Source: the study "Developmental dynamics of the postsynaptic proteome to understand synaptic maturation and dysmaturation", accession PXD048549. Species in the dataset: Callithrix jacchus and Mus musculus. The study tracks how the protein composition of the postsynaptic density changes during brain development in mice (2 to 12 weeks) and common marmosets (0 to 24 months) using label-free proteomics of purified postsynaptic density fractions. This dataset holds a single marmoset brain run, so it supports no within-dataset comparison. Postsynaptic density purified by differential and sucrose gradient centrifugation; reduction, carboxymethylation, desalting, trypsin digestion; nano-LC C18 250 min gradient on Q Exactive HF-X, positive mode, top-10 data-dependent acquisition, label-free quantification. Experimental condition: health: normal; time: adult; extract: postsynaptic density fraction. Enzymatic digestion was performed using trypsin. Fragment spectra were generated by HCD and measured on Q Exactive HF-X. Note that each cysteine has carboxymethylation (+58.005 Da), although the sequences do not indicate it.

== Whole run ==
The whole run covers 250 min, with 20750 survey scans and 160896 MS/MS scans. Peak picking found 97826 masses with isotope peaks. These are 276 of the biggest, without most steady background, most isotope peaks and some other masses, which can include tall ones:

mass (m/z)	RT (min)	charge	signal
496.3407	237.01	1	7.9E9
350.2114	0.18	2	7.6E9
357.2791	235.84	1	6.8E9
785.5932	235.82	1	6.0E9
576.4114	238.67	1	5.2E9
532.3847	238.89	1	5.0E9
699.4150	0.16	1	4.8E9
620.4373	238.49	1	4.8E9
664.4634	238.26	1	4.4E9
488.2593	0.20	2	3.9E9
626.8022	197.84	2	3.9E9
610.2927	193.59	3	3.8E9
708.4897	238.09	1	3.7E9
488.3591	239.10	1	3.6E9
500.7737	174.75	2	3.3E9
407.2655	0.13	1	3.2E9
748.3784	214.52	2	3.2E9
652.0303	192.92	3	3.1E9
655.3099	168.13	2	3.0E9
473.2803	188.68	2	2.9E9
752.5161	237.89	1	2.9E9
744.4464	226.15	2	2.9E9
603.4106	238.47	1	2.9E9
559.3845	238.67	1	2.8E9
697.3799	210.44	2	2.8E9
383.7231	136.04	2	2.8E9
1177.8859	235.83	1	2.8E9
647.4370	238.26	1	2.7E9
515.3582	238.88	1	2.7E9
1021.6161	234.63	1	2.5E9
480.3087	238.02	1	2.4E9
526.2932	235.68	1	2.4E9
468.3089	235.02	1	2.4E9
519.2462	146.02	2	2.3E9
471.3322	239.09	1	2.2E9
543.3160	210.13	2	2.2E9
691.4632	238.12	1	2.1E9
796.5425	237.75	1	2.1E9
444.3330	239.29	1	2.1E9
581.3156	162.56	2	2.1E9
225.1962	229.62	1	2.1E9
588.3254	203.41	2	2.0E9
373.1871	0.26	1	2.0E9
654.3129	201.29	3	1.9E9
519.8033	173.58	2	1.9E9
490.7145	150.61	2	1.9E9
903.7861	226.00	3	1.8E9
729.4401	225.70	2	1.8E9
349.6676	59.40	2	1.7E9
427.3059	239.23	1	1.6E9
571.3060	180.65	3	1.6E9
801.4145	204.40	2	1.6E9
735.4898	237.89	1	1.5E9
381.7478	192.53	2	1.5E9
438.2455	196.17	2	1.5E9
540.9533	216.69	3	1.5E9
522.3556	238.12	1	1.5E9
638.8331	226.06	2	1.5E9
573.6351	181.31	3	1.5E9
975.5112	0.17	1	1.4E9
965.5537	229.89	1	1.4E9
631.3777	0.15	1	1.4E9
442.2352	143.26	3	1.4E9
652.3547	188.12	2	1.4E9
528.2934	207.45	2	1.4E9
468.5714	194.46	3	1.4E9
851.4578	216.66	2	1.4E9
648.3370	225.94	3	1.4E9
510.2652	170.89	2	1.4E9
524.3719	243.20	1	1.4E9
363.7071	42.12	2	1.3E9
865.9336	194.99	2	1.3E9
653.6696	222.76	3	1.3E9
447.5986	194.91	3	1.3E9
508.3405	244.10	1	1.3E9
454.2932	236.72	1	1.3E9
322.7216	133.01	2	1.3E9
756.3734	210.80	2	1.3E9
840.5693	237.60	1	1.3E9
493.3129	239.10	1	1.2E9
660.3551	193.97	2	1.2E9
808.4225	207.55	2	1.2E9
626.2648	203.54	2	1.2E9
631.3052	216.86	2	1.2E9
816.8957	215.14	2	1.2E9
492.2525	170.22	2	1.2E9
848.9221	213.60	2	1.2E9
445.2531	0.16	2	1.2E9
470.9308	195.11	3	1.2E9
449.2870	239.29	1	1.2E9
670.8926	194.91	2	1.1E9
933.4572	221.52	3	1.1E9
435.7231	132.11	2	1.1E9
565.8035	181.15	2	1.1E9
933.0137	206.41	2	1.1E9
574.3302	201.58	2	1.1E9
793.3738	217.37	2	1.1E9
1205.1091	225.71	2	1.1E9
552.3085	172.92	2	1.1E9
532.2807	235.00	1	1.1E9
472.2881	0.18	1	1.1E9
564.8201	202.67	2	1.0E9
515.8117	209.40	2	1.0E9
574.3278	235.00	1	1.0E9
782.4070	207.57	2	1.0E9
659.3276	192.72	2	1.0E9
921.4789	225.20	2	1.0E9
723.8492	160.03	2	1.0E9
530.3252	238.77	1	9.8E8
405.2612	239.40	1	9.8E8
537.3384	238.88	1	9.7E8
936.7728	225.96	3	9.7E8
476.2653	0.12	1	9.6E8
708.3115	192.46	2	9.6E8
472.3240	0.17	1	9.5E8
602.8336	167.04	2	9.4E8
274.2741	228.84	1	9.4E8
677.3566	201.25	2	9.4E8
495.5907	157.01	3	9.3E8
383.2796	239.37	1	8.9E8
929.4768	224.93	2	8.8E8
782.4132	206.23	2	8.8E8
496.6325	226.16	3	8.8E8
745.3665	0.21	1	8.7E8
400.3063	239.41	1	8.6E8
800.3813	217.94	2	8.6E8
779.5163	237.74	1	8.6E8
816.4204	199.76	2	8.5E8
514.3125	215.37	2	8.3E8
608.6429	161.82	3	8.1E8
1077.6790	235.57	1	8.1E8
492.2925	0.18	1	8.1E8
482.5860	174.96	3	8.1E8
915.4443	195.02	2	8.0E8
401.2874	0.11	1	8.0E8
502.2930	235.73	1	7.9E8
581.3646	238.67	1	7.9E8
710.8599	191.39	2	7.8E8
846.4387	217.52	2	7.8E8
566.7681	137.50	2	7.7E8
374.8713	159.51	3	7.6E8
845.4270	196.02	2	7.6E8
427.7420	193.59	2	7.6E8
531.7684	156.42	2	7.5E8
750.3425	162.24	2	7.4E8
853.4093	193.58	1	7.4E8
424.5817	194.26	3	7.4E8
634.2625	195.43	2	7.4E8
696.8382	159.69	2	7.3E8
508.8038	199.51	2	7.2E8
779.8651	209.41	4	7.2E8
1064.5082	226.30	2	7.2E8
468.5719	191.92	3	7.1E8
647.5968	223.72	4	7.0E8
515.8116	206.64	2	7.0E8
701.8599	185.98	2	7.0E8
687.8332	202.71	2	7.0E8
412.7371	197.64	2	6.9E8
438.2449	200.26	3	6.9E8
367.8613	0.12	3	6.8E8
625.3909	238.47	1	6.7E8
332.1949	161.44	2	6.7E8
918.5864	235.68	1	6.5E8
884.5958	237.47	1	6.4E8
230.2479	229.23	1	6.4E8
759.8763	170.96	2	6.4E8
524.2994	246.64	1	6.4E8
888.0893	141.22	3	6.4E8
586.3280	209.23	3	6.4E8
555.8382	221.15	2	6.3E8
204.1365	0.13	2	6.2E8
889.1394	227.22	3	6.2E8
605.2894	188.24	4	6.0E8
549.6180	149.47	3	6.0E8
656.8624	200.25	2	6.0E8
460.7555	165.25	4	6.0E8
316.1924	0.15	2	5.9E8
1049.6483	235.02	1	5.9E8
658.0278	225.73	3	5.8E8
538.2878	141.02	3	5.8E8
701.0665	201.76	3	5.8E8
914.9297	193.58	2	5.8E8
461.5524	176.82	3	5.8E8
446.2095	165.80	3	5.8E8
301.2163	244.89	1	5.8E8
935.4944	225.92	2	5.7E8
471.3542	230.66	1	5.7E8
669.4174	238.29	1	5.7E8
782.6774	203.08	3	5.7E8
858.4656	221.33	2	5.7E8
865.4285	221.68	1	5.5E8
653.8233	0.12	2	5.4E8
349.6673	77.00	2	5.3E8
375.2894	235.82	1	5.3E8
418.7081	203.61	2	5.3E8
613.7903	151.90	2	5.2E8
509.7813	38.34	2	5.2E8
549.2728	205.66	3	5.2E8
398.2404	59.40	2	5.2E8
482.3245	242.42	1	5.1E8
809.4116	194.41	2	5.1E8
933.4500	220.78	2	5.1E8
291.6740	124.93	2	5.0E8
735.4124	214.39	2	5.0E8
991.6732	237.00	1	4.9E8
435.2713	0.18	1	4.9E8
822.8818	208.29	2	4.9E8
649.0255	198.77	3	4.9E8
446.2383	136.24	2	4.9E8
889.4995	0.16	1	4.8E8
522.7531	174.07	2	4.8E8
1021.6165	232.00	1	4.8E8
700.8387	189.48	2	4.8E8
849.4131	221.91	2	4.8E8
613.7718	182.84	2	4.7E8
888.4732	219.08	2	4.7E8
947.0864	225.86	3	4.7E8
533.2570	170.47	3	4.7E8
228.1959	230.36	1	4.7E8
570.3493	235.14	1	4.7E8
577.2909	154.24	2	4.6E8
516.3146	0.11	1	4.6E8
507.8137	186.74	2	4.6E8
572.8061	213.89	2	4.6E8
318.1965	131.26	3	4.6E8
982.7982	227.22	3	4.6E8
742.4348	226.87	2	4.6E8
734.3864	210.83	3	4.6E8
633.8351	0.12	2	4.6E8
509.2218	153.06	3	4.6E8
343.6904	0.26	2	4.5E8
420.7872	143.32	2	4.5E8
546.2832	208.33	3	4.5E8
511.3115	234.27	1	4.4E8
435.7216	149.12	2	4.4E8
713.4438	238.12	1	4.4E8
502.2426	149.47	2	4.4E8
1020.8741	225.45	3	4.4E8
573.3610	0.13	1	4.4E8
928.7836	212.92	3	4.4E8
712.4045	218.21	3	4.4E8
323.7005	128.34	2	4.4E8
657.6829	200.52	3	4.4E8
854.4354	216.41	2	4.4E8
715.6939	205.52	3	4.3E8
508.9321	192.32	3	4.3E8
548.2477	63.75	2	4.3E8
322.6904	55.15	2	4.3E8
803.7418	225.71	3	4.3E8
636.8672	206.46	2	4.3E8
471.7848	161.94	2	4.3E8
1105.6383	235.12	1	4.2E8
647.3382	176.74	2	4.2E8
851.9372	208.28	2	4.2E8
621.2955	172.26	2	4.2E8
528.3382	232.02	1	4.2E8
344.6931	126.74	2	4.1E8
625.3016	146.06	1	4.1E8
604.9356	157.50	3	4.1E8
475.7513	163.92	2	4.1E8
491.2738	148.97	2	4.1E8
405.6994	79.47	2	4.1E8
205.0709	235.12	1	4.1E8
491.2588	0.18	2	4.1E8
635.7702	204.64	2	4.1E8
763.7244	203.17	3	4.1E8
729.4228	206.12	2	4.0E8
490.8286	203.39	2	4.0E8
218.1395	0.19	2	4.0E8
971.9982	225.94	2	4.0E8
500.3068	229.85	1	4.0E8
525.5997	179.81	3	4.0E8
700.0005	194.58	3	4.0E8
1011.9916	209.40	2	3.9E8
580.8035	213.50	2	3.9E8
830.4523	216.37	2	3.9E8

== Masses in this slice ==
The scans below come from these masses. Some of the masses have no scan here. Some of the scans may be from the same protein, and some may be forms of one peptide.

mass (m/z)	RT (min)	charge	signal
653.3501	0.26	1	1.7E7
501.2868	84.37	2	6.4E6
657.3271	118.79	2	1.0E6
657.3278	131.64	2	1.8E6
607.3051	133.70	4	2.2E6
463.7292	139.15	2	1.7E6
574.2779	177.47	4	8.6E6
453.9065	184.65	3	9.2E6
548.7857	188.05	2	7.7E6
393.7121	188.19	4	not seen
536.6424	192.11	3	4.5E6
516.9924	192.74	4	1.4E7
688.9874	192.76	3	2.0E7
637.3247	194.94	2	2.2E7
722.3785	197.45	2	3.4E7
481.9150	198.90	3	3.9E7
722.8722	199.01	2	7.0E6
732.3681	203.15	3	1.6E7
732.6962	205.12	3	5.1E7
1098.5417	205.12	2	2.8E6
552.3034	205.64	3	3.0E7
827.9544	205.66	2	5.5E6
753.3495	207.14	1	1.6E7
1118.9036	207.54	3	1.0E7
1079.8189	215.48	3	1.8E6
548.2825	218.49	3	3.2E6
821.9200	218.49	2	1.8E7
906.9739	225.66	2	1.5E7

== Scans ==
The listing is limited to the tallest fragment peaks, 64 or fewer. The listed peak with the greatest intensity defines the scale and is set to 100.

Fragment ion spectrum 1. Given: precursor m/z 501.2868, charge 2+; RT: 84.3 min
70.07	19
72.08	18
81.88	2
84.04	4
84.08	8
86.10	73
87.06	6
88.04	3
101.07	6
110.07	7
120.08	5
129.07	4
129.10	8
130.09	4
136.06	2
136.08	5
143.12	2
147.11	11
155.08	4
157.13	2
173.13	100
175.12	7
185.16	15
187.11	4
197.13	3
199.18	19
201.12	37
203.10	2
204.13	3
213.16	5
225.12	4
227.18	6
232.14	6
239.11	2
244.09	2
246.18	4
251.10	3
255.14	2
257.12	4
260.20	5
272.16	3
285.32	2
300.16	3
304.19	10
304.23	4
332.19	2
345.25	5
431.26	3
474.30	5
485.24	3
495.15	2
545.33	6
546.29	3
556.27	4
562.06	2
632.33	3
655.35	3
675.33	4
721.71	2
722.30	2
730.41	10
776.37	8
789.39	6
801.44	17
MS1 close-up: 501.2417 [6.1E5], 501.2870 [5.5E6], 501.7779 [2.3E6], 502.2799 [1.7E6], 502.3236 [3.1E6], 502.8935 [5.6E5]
Candidate: SLAGQAEVVK
How sure: 99%
Labelled peaks: V immonium (72.08) | E-18 immonium (84.04) | K-17 immonium (84.08) | L/I immonium (86.10) | Q immonium (101.07) | AG internal (129.07) | y(1)-18 (129.10) | y(1)-17 (130.09) | y(1) (147.11) | a(2) (173.13) | b(2) (201.12) | y(2) (246.18) | AGQ internal (257.12) | b(3) (272.16) | AEV internal (300.16) | y(3) (345.25) | y(5) (545.33) | y(7) (730.41) | y(8) (801.44)

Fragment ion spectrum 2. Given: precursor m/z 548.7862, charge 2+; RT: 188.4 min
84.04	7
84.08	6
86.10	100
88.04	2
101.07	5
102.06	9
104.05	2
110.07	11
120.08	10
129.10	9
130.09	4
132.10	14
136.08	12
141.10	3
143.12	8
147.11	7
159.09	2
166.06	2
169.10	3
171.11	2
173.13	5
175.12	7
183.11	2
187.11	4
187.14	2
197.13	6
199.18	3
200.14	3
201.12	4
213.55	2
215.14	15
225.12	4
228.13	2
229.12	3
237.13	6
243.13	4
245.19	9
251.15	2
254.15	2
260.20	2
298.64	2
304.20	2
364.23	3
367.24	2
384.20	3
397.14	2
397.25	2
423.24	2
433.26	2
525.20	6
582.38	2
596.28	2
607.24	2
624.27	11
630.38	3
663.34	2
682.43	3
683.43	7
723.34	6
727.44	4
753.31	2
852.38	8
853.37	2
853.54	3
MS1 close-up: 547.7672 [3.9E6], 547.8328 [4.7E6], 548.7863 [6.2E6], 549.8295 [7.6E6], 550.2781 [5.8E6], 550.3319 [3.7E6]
Candidate: SGHDQVVELL
How sure: 99%
Labelled peaks: E-18 immonium (84.04) | L/I immonium (86.10) | D immonium (88.04) | Q immonium (101.07) | E immonium (102.06) | H immonium (110.07) | y(1) (132.10) | QV-28 internal (200.14) | VE-28 internal (201.12) | EL-28 internal (215.14) | EL-18 internal (225.12) | QV internal (228.13) | VE internal (229.12) | EL internal (243.13) | y(2) (245.19) | b(4) (397.14) | b(5) (525.20) | a(6) (596.28) | b(6)-17 (607.24) | b(6) (624.27) | b(7) (723.34) | b(8) (852.38)

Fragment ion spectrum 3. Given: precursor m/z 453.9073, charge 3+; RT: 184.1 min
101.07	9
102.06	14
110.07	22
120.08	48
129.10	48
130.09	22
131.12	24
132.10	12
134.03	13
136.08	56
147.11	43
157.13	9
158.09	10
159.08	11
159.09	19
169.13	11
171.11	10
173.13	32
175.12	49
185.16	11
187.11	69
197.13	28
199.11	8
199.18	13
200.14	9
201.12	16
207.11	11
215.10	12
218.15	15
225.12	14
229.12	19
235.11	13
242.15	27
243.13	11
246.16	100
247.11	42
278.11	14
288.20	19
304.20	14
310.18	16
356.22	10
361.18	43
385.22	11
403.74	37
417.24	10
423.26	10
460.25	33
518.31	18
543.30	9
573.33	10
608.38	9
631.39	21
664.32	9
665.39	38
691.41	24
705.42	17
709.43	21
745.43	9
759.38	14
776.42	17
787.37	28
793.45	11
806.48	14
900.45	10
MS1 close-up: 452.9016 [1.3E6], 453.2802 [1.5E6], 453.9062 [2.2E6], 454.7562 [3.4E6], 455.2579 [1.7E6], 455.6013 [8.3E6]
Candidate: CLLRN(deam)GALVDAR
How sure: 95%
Labelled peaks: a(1) (134.03) | y(1)-17 (158.09) | y(1) (175.12) | GAL internal (242.15) | y(2) (246.16) | a(2) (247.11) | y(3) (361.18) | LRN(deam) internal (385.22) | y(4) (460.25) | y(10)^2 (543.30) | y(5) (573.33) | a(7) (759.38) | b(7) (787.37) | b(8) (900.45)

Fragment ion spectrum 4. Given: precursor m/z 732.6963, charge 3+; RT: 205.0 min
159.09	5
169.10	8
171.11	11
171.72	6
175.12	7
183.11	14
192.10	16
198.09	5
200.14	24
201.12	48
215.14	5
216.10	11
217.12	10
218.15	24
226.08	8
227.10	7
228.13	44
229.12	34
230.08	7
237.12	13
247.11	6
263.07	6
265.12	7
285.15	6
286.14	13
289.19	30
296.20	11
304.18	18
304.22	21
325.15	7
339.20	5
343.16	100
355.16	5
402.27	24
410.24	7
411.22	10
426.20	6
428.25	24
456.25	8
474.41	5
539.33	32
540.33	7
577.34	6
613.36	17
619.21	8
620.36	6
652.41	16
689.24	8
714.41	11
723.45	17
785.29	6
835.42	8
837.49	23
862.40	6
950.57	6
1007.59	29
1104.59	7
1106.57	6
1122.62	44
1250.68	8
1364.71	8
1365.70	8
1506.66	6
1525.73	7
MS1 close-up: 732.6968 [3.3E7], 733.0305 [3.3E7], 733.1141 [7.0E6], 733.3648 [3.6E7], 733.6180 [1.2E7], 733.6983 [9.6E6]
Candidate: GGIDINTCNQN(deam)GLNALHLAAK
How sure: 99%
Labelled peaks: GI internal (171.11) | NT-18 internal (198.09) | a(3) (200.14) | y(2)-17 (201.12) | NT internal (216.10) | y(2) (218.15) | b(3) (228.13) | ID internal (229.12) | TC internal (263.07) | GLN internal (285.15) | GID internal (286.14) | y(3) (289.19) | b(4)-18 (325.15) | b(4) (343.16) | y(4) (402.27) | a(5) (428.25) | b(5) (456.25) | y(5) (539.33) | y(6) (652.41) | y(7) (723.45) | y(8) (837.49) | y(16)-17^2 (862.40) | y(9) (950.57) | y(10) (1007.59) | y(11) (1122.62) | y(12) (1250.68) | y(14) (1525.73)

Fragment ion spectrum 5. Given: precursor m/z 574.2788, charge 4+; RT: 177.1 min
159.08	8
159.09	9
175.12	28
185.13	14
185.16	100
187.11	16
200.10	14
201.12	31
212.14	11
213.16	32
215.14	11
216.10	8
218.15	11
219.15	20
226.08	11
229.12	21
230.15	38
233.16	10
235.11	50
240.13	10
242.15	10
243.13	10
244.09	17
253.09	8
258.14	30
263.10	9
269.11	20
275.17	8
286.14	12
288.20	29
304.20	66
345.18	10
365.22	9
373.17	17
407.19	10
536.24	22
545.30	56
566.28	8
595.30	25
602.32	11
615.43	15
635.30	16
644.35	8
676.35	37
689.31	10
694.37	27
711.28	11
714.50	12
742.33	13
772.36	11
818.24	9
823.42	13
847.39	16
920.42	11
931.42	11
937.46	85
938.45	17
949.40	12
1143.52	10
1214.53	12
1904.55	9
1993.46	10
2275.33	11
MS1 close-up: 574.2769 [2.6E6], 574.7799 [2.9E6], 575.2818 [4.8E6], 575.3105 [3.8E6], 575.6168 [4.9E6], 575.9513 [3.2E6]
Candidate: TKN(deam)GLSPLHMAAQGDHVECVK
How sure: 98%
Labelled peaks: b(2)-18 (212.14) | b(2) (230.15) | b(5)^2 (258.14) | b(3) (345.18) | y(3) (407.19) | y(4) (536.24) | b(6) (602.32) | y(5) (635.30) | y(6) (772.36) | y(17)-17^2 (938.45) | y(10) (1143.52) | y(11) (1214.53)

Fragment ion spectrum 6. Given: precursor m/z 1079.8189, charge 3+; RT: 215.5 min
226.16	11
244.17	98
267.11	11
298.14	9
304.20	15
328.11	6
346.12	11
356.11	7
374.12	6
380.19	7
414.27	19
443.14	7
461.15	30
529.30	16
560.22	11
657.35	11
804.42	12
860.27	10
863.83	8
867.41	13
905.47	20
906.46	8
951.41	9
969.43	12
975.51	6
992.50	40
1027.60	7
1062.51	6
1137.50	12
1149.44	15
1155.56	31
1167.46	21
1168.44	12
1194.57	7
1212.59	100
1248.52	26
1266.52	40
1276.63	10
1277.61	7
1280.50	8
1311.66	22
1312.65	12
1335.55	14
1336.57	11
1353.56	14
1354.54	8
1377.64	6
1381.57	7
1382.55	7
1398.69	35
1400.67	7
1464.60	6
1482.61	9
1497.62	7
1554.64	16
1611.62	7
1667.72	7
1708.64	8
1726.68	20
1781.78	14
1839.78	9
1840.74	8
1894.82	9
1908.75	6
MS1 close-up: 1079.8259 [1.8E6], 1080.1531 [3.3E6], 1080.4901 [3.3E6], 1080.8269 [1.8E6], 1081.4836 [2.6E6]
Candidate: ESETCDHPPIVSEEDISVGYSTFQDGIPK
How sure: 99%
Labelled peaks: y(2)-18 (226.16) | y(2) (244.17) | b(3)-18 (328.11) | b(3) (346.12) | EED-18 internal (356.11) | EED internal (374.12) | y(4) (414.27) | SEED internal (461.15) | y(5) (529.30) | y(6) (657.35) | y(7) (804.42) | b(7) (860.27) | b(15)^2 (863.83) | y(8) (905.47) | y(9) (992.50) | b(10)-18 (1149.44) | y(10) (1155.56) | b(10) (1167.46) | y(11)-18 (1194.57) | y(11) (1212.59) | b(11)-18 (1248.52) | b(11) (1266.52) | y(12) (1311.66) | b(12)-18 (1335.55) | b(12) (1353.56) | y(13) (1398.69) | b(13)-18 (1464.60) | b(13) (1482.61) | b(27)^2 (1497.62) | b(14) (1611.62) | b(15)-18 (1708.64) | b(15) (1726.68) | b(16) (1839.78) | b(17)-18 (1908.75)

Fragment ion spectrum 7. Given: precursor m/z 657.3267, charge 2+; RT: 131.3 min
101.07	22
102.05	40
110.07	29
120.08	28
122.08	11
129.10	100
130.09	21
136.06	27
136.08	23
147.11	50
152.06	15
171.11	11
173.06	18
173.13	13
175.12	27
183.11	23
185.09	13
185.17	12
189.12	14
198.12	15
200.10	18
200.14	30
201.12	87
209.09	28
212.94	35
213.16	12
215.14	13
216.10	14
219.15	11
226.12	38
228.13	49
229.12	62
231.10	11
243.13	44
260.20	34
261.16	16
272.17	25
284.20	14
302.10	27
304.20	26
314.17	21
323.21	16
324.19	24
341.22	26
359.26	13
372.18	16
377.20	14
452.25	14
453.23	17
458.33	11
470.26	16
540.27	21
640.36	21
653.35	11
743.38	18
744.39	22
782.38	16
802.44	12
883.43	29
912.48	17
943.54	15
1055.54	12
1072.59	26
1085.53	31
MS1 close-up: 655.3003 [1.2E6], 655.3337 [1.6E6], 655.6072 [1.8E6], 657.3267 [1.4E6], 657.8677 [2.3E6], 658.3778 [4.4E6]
Candidate: VETTTEIYTEK
How sure: 99%
Labelled peaks: E immonium (102.05) | y(1)-18 (129.10) | y(1)-17 (130.09) | Y immonium (136.08) | y(1) (147.11) | a(2) (201.12) | b(2) (229.12) | y(3) (377.20) | y(4) (540.27) | y(5) (653.35) | y(6) (782.38) | y(7) (883.43) | y(9) (1085.53)

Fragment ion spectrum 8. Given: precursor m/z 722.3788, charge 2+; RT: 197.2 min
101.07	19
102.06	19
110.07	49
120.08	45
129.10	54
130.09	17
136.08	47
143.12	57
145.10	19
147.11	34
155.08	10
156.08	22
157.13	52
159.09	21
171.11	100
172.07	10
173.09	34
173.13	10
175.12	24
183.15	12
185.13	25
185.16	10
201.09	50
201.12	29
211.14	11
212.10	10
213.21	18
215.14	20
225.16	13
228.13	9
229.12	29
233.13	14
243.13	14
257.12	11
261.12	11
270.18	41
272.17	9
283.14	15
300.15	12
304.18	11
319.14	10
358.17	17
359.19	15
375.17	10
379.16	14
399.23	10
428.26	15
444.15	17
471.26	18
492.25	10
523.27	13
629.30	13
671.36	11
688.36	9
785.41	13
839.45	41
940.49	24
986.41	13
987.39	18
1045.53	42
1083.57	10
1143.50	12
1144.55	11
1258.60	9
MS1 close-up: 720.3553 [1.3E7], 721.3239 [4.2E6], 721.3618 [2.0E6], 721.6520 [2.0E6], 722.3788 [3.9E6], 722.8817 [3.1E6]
Candidate: ALNGFTPLHIACK selected as M+1
How sure: 85%
Next best: ALN(deam)GFTPLHIACK (confidence 15%)
Labelled peaks, assuming the first: H immonium (110.07) | F immonium (120.08) | y(1)-18 (129.10) | y(1)-17 (130.09) | y(1) (147.11) | a(2) (157.13) | b(2) (185.13) | NGF internal (319.14) | y(3) (379.16) | y(4) (492.25) | y(5) (629.30) | y(7) (839.45) | y(8) (940.49)

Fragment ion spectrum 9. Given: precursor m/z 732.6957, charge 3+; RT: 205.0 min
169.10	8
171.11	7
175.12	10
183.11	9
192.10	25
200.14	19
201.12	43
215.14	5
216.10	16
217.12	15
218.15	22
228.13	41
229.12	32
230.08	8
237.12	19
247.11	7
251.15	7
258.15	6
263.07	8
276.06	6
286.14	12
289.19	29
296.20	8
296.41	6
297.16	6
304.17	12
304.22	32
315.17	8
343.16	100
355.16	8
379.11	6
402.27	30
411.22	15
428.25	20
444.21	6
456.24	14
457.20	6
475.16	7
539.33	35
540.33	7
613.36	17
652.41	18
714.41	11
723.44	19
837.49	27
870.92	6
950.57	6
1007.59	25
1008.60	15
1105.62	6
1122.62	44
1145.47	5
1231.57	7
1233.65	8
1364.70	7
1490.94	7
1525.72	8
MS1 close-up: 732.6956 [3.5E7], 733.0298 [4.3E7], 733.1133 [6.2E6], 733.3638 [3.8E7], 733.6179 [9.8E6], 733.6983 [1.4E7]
The same precursor as scan 4 and at about the same time. The peaks in common include scan 4's y(5), y(6), y(7), y(8), y(9), y(10), y(11) and y(14).
Candidate: GGIDINTCNQN(deam)GLNALHLAAK
How sure: 99%
Labelled peaks: GI internal (171.11) | a(3) (200.14) | y(2)-17 (201.12) | NT internal (216.10) | y(2) (218.15) | b(3) (228.13) | ID internal (229.12) | LH internal (251.15) | TC internal (263.07) | CN internal (276.06) | GID internal (286.14) | y(3) (289.19) | a(4) (315.17) | b(4) (343.16) | y(4) (402.27) | a(5) (428.25) | DINT internal (444.21) | b(5) (456.24) | y(5) (539.33) | y(6) (652.41) | y(7) (723.44) | y(8) (837.49) | y(16)^2 (870.92) | y(9) (950.57) | y(10) (1007.59) | y(11) (1122.62) | y(12)-17 (1233.65) | y(13) (1364.70) | y(14) (1525.72)

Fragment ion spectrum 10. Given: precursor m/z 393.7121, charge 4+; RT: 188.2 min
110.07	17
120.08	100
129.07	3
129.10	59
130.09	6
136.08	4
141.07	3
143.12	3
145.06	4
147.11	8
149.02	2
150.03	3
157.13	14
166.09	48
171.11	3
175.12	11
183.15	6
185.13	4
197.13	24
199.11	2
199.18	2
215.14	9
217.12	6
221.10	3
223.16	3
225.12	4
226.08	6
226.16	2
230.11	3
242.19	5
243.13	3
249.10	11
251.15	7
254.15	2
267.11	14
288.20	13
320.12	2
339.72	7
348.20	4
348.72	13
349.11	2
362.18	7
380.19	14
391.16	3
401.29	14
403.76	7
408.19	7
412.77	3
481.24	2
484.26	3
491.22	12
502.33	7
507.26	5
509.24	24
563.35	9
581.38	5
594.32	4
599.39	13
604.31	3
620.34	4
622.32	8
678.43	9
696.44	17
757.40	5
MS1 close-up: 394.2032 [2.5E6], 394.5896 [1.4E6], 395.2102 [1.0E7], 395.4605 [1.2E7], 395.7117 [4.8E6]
Candidate: ALN(deam)GFTPLHIACKK
How sure: 70%
Next best: another sequence or form (confidence 30%)
Labelled peaks: H immonium (110.07) | F immonium (120.08) | y(1)-18 (129.10) | y(1)-17 (130.09) | y(1) (147.11) | a(2) (157.13) | b(2) (185.13) | N(deam)GF internal (320.12) | PLH internal (348.20) | y(4) (507.26) | y(5) (620.34) | y(6) (757.40)

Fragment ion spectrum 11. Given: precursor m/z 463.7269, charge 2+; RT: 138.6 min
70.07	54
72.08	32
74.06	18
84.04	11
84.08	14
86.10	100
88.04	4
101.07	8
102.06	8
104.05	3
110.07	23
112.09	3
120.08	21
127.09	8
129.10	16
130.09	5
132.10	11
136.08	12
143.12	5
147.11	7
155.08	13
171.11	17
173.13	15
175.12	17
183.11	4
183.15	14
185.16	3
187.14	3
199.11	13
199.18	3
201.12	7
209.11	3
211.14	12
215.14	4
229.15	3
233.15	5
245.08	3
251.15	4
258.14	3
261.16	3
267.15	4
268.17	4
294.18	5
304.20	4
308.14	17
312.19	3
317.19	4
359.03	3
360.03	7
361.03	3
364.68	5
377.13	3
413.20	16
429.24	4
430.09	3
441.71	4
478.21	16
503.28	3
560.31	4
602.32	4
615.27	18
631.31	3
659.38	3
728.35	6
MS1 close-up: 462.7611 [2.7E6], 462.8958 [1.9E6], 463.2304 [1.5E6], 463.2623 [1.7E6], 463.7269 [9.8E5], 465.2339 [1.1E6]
Candidate: TPLHCAAR
How sure: 99%
Labelled peaks: P immonium (70.07) | a(1) (74.06) | L/I immonium (86.10) | H immonium (110.07) | R-17 immonium (112.09) | a(2) (171.11) | y(1) (175.12) | PL-28 internal (183.15) | b(2) (199.11) | PL internal (211.14) | LH internal (251.15) | b(3)-18 (294.18) | y(5)^2 (308.14) | b(3) (312.19) | y(3) (317.19) | y(6)^2 (364.68) | y(7)^2 (413.20) | y(4) (478.21) | y(5) (615.27) | y(6) (728.35)

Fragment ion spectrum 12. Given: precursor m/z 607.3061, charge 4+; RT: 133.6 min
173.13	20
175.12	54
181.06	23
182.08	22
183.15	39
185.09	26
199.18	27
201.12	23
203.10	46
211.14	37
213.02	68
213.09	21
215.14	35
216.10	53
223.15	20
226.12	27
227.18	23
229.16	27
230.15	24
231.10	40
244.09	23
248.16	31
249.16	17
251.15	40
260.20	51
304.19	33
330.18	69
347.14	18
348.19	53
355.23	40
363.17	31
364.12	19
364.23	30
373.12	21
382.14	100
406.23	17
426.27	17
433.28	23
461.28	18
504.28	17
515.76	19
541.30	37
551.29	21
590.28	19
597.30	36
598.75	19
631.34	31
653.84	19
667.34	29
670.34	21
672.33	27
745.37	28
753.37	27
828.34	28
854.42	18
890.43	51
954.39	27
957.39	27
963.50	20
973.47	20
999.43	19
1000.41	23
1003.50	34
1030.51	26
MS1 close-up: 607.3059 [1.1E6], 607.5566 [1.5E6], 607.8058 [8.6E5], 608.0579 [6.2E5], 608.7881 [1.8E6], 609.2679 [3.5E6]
Candidate: ETTKVETTTEIYTEKEHSATK
How sure: 90%
Labelled peaks: a(2) (203.10) | b(2)-18 (213.09) | y(2)-18 (230.15) | b(2) (231.10) | y(2) (248.16) | y(4) (406.23) | y(9)^2 (515.76) | b(5)-18 (541.30) | y(10)^2 (597.30) | y(11)^2 (653.84) | b(6)-18 (670.34) | y(6) (672.33) | b(9)-18 (973.47) | y(9) (1030.51)

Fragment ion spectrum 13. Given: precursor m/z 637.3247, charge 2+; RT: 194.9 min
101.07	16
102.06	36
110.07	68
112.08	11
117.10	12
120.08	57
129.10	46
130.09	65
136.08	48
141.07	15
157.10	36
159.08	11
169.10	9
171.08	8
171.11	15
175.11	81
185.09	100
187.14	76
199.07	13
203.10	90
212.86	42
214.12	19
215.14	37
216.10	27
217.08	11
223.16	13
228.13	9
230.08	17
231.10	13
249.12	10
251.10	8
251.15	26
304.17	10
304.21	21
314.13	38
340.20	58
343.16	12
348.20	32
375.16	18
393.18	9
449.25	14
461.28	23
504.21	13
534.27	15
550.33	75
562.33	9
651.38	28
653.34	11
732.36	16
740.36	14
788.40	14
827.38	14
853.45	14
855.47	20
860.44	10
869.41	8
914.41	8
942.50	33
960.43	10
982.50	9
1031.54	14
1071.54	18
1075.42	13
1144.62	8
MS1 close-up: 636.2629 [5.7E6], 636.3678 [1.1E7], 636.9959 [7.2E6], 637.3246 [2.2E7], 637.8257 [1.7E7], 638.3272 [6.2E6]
Candidate: TTESGFTPLHIA
How sure: 99%
Labelled peaks: E immonium (102.06) | H immonium (110.07) | F immonium (120.08) | a(2) (175.11) | b(2)-18 (185.09) | ES-18 internal (199.07) | b(2) (203.10) | ES internal (217.08) | LH-28 internal (223.16) | TE internal (231.10) | FT internal (249.12) | LH internal (251.15) | b(3)-18 (314.13) | y(3) (340.20) | PLH internal (348.20) | TPLH internal (449.25) | PLHI internal (461.28) | y(5) (550.33) | y(6) (651.38) | y(8) (855.47) | y(9) (942.50) | y(10) (1071.54)

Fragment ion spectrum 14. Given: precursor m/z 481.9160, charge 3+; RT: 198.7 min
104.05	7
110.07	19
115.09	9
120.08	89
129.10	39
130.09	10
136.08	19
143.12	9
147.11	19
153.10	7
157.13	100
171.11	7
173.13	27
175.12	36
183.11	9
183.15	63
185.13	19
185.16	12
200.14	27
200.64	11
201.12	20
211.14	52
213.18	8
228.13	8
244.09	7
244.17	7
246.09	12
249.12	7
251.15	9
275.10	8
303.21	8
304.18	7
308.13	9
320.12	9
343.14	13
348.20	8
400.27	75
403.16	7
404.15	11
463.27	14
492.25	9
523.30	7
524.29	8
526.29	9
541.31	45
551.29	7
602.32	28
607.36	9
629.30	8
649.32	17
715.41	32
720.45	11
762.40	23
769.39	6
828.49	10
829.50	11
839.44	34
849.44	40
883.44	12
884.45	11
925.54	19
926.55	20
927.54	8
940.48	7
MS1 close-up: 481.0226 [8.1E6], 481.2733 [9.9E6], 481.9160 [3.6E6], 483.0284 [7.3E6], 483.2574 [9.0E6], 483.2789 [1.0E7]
Candidate: ALN(deam)GFTPLHIACK
How sure: 75%
Next best: another sequence or form (confidence 25%)
Labelled peaks: H immonium (110.07) | F immonium (120.08) | y(1)-18 (129.10) | y(1)-17 (130.09) | y(1) (147.11) | a(2) (157.13) | b(2) (185.13) | y(2) (308.13) | N(deam)GF internal (320.12) | PLH internal (348.20) | y(4) (492.25) | b(10)-18^2 (524.29) | y(5) (629.30) | y(7) (839.44) | y(8) (940.48)

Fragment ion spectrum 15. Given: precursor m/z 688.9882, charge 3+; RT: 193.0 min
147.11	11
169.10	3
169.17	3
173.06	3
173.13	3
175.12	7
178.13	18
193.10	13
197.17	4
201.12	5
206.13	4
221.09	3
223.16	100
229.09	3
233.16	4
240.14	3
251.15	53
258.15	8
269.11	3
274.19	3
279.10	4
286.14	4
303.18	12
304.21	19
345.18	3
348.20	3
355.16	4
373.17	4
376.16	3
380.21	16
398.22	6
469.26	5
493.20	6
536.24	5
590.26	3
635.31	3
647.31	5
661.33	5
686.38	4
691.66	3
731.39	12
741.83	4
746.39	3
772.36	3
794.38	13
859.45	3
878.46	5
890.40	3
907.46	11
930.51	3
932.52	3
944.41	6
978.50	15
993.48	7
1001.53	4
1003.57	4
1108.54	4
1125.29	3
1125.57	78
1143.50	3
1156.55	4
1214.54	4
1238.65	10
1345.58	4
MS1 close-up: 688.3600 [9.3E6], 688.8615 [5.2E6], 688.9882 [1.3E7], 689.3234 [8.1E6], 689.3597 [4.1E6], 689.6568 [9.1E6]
Compared with scan 5, the neutral mass is about 229.14 Da lighter. The peaks in common include scan 5's y(4), y(5), y(6), y(10) and y(11). Moved by the same mass: scan 5's b(6) to 373.17 (b(4) here).
Candidate: N(deam)GLSPLHMAAQGDHVECVK
How sure: 85%
Next best: another sequence or form (confidence 15%)
Labelled peaks: y(1) (147.11) | b(2) (173.06) | a(3) (258.15) | b(3)-17 (269.11) | b(3) (286.14) | a(4) (345.18) | b(4)-18 (355.16) | b(4) (373.17) | y(4) (536.24) | y(5) (635.31) | y(13)^2 (741.83) | y(6) (772.36) | y(16)^2 (890.40) | y(8) (944.41) | b(10) (993.48) | y(10) (1143.50) | y(11) (1214.54) | y(12) (1345.58)

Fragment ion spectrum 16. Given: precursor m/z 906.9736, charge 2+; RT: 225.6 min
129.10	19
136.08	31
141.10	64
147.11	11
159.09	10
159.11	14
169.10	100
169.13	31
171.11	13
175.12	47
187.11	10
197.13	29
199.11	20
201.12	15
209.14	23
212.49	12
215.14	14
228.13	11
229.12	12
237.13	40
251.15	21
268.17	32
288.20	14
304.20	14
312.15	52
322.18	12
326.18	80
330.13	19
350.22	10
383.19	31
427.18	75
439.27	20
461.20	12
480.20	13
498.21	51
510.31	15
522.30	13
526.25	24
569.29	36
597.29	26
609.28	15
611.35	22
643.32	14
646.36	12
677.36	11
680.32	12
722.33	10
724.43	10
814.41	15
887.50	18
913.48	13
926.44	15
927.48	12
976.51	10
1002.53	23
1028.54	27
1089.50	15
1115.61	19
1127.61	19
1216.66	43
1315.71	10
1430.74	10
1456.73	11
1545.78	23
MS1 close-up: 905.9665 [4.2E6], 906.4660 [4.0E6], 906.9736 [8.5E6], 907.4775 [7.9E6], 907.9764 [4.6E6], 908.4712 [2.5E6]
Candidate: APVDDVTLDYLTALHVA
How sure: 99%
Labelled peaks: Y immonium (136.08) | a(2) (141.10) | b(2) (169.10) | PV-28 internal (169.13) | y(2)-18 (171.11) | PV internal (197.13) | VT internal (201.12) | HV-28 internal (209.14) | TL internal (215.14) | LD internal (229.12) | HV internal (237.13) | LH internal (251.15) | b(3) (268.17) | PVD internal (312.15) | y(3) (326.18) | VDD internal (330.13) | LHV internal (350.22) | b(4) (383.19) | PVDD internal (427.18) | y(4) (439.27) | b(5)-18 (480.20) | b(5) (498.21) | y(5) (510.31) | PVDDV internal (526.25) | a(6) (569.29) | b(6) (597.29) | y(6) (611.35) | b(7)-18 (680.32) | y(7) (724.43) | y(8) (887.50) | b(9) (926.44) | y(9) (1002.53) | b(10) (1089.50) | y(10) (1115.61) | y(11) (1216.66) | y(12) (1315.71) | y(13) (1430.74) | y(14) (1545.78)

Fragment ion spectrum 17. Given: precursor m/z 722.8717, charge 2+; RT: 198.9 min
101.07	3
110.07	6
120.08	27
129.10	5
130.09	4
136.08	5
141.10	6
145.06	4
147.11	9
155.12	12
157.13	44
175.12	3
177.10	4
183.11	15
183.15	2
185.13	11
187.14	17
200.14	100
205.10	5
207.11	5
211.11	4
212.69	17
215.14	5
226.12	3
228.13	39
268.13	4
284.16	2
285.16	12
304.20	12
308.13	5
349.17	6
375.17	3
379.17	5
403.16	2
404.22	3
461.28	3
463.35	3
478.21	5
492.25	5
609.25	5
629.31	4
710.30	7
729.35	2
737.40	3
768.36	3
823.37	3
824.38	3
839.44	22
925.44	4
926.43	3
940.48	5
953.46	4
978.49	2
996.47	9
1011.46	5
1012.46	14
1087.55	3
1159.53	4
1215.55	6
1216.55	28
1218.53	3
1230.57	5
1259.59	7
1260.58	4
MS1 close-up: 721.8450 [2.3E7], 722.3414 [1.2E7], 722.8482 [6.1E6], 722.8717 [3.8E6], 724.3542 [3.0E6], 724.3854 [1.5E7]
Candidate: ALN(deam)GFTPLHIACK selected as M+1
How sure: 90%
Labelled peaks: H immonium (110.07) | F immonium (120.08) | y(1)-18 (129.10) | y(1)-17 (130.09) | y(1) (147.11) | a(2) (157.13) | b(2) (185.13) | y(2) (308.13) | y(3) (379.17) | PLHI internal (461.28) | y(4) (492.25) | y(5) (629.31) | y(7) (839.44) | y(8) (940.48) | y(9) (1087.55) | y(11) (1259.59)

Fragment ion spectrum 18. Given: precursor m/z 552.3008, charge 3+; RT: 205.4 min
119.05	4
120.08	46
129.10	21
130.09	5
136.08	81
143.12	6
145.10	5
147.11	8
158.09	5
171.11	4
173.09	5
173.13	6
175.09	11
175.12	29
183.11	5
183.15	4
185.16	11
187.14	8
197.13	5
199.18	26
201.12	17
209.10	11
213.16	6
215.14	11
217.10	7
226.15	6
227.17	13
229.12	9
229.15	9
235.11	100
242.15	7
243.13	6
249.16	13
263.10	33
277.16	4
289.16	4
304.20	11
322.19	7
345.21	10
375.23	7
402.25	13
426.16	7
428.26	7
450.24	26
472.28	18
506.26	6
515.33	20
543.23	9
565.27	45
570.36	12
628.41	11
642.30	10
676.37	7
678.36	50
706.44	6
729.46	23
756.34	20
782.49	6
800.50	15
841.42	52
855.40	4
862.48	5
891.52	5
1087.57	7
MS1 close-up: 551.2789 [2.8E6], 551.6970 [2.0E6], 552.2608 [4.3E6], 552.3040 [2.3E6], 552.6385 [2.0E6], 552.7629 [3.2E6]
Candidate: AHYGNVNVATLLLNR
How sure: 90%
Labelled peaks: Y immonium (136.08) | y(1)-17 (158.09) | y(1) (175.12) | b(2) (209.10) | y(2) (289.16) | y(3) (402.25) | y(4) (515.33) | b(5) (543.23) | y(5) (628.41) | b(6) (642.30) | y(6) (729.46) | b(7) (756.34) | y(7)-18 (782.49) | y(7) (800.50) | b(8) (855.40)

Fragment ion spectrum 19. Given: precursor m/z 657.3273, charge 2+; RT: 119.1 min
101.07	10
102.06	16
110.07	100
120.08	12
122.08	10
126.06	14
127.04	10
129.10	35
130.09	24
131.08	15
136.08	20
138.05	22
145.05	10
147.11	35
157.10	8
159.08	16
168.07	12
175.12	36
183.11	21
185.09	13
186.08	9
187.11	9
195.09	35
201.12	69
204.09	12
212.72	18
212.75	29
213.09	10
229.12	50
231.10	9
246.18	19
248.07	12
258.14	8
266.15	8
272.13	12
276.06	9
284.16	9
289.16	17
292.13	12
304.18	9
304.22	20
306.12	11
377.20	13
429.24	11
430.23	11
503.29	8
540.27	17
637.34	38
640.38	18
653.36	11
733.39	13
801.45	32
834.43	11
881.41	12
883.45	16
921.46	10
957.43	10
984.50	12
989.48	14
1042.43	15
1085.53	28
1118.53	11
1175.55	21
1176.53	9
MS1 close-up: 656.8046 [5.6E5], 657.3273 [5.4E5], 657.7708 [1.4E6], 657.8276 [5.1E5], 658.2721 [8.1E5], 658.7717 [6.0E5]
Same precursor as scan 7, but 12 min earlier. Shared peaks include that scan's b(2), y(1), y(3), y(4), y(5), y(7) and y(9).
Candidate: VETTTEIYTEK
How sure: 99%
Labelled peaks: E immonium (102.06) | y(1)-18 (129.10) | y(1)-17 (130.09) | Y immonium (136.08) | y(1) (147.11) | a(2) (201.12) | b(2) (229.12) | y(2)-18 (258.14) | y(3) (377.20) | y(4) (540.27) | y(5) (653.36) | y(7) (883.45) | y(8) (984.50) | y(9) (1085.53)

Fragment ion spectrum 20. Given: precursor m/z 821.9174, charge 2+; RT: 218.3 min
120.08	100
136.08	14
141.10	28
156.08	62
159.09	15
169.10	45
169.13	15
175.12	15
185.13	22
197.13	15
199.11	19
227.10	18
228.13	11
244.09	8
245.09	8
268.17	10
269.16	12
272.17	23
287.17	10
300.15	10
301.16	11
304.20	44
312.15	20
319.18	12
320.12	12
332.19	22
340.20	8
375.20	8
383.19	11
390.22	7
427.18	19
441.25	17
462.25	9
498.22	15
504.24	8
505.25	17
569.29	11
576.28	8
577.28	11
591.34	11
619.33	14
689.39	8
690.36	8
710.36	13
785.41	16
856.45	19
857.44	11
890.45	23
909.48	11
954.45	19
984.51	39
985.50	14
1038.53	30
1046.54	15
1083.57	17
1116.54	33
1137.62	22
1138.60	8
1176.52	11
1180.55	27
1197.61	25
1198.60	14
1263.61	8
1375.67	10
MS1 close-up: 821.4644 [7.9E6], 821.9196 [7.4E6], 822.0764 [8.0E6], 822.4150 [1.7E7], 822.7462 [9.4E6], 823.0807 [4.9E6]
Relative to scan 16, the neutral mass is about 170.11 Da lighter. The peaks in common include that scan's b(2), b(3), b(4) and b(5). Moved by the same mass: scan 16's y(4) to 269.16 (y(2) here), y(5) to 340.20 (y(3) here), y(6) to 441.25 (y(4) here), y(11) to 1046.54 (y(9) here), y(14) to 1375.67 (y(12) here).
Candidate: APVDDVTLDYLTALH
How sure: 99%
Labelled peaks: Y immonium (136.08) | a(2) (141.10) | y(1) (156.08) | b(2) (169.10) | b(3) (268.17) | y(2) (269.16) | PVD internal (312.15) | y(3) (340.20) | b(4) (383.19) | PVDD internal (427.18) | y(4) (441.25) | b(5) (498.22) | y(9) (1046.54) | y(12) (1375.67)

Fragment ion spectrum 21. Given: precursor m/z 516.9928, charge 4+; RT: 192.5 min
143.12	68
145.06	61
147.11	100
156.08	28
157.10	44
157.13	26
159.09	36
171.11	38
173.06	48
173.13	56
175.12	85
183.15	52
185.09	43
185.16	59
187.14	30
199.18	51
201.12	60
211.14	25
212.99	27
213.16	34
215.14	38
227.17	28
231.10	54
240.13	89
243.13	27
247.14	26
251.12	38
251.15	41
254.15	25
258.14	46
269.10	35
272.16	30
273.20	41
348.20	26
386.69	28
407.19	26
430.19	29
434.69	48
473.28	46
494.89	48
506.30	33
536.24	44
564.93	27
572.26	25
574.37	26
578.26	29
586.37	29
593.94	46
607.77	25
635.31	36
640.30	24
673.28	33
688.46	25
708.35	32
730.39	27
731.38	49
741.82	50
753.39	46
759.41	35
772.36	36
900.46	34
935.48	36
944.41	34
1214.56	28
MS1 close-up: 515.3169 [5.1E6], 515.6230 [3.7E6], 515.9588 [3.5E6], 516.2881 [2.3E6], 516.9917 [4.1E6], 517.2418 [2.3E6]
Same neutral mass as scan 15, in a different charge state and at about the same time. Shared peaks include scan 15's b(2), y(1), y(4), y(5), y(6), y(8), y(11) and y(13)^2.
Candidate: N(deam)GLSPLHMAAQGDHVECVK
How sure: 90%
Labelled peaks: a(2) (145.06) | y(1) (147.11) | b(2) (173.06) | a(3) (258.14) | PLH internal (348.20) | y(6)^2 (386.69) | y(3) (407.19) | y(13)^3 (494.89) | y(4) (536.24) | y(15)^3 (564.93) | y(10)^2 (572.26) | y(16)^3 (593.94) | y(11)^2 (607.77) | y(5) (635.31) | y(13)^2 (741.82) | y(6) (772.36) | y(8) (944.41) | y(11) (1214.56)

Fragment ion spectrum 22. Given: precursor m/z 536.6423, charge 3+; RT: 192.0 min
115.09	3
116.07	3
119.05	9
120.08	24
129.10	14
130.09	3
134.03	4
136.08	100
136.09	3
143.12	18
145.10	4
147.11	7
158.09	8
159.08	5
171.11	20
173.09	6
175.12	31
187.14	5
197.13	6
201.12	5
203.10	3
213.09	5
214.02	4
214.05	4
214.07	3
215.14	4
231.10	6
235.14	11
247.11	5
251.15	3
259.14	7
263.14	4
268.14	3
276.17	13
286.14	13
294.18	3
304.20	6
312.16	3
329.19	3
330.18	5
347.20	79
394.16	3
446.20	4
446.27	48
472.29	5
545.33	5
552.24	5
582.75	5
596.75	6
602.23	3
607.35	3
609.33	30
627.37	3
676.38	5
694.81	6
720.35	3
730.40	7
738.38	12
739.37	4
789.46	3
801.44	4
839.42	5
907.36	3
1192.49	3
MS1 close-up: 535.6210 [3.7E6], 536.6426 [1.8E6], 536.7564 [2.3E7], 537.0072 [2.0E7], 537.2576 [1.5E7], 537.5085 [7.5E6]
Against scan 1, this peptide measures about 606.35 Da heavier. The peaks in common include scan 1's y(1), y(5), y(7) and y(8).
Candidate: TALHIASLAGQAEVVK
How sure: 90%
Labelled peaks: y(1)-18 (129.10) | y(1)-17 (130.09) | a(2) (145.10) | y(1) (147.11) | b(2) (173.09) | y(5) (545.33) | b(6) (607.35) | b(7)-18 (676.38) | y(7) (730.40) | b(8)-18 (789.46) | y(8) (801.44)

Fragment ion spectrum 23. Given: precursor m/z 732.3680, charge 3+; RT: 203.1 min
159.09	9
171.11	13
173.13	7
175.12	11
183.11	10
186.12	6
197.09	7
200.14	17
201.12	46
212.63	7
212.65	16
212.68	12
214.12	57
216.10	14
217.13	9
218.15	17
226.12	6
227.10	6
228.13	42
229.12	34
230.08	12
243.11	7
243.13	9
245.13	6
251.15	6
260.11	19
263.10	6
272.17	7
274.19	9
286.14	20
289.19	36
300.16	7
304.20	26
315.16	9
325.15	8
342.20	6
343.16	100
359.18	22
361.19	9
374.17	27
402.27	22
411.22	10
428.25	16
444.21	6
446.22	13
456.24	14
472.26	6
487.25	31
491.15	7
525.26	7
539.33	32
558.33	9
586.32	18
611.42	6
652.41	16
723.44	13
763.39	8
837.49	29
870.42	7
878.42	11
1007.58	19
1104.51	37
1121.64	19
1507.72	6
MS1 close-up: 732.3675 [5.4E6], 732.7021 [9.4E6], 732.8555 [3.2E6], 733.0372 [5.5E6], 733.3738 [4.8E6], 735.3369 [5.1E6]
Against scan 9, the neutral mass is about 0.98 Da lighter. The peaks in common include scan 9's y(2), y(3), y(4), y(5), y(6), y(7), y(8) and y(10). Moved by the same mass, divided by the ion's charge: scan 9's y(11) to 1121.64, y(16)^2 to 870.42.
Candidate: GGIDINTCNQNGLNALHLAAK
How sure: 99%
Labelled peaks: GI internal (171.11) | a(3) (200.14) | y(2)-17 (201.12) | NT internal (216.10) | y(2) (218.15) | b(3) (228.13) | ID internal (229.12) | NQ internal (243.11) | LH internal (251.15) | GID internal (286.14) | y(3) (289.19) | a(4) (315.16) | b(4)-18 (325.15) | IDI internal (342.20) | b(4) (343.16) | y(4) (402.27) | a(5) (428.25) | DINT internal (444.21) | b(5) (456.24) | NTCN internal (491.15) | y(5) (539.33) | y(6) (652.41) | y(7) (723.44) | y(8) (837.49) | y(16)^2 (870.42) | y(10) (1007.58) | y(11) (1121.64) | y(14)-17 (1507.72)

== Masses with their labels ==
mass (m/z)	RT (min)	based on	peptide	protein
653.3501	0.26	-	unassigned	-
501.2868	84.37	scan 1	SLAGQAEVVK	ANK2 (or a close relative)
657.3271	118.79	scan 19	VETTTEIYTEK	a variant or close relative of ANK2
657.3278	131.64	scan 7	VETTTEIYTEK	a variant or close relative of ANK2
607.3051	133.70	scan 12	ETTKVETTTEIYTEKEHSATK	a variant or close relative of ANK2
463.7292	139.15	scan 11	TPLHCAAR	ANK2 (or a close relative)
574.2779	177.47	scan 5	TKN(deam)GLSPLHMAAQGDHVECVK	ANK2
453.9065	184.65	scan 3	CLLRN(deam)GALVDAR	ANK2
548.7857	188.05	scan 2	SGHDQVVELL	ANK2
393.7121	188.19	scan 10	ALN(deam)GFTPLHIACKK (uncertain)	ANK2 (or a close relative), if the peptide is right
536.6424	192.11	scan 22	TALHIASLAGQAEVVK	ANK2 (or a close relative)
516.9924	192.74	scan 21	N(deam)GLSPLHMAAQGDHVECVK	ANK2
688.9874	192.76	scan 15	N(deam)GLSPLHMAAQGDHVECVK	ANK2
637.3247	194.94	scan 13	TTESGFTPLHIA	ANK2
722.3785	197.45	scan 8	ALNGFTPLHIACK selected as M+1	ANK2 (or a close relative)
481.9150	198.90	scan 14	ALN(deam)GFTPLHIACK (uncertain)	ANK2 (or a close relative), if the peptide is right
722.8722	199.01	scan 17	ALN(deam)GFTPLHIACK selected as M+1	ANK2 (or a close relative)
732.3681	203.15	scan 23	GGIDINTCNQNGLNALHLAAK	ANK2
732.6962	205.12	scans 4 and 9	GGIDINTCNQN(deam)GLNALHLAAK	ANK2
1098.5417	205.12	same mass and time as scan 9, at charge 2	GGIDINTCNQN(deam)GLNALHLAAK	ANK2
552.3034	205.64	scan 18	AHYGNVNVATLLLNR	ANK2
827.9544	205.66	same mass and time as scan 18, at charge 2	AHYGNVNVATLLLNR	ANK2
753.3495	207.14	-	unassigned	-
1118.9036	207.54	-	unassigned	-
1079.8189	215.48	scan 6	ESETCDHPPIVSEEDISVGYSTFQDGIPK	a variant or close relative of ANK2
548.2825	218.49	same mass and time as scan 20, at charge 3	APVDDVTLDYLTALH	ANK2
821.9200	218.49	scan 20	APVDDVTLDYLTALH	ANK2
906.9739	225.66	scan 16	APVDDVTLDYLTALHVA	ANK2

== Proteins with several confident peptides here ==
- Scans 1, 2, 3, 4, 5, 6, 7, 8, 9, 11, 12, 13, 15, 16, 17, 18, 19, 20, 21, 22 and 23: 16 peptides of Ankyrin 2 (ANK2, A0A2R8MG44) or of its close relatives. Scans 10 and 14 may belong here too.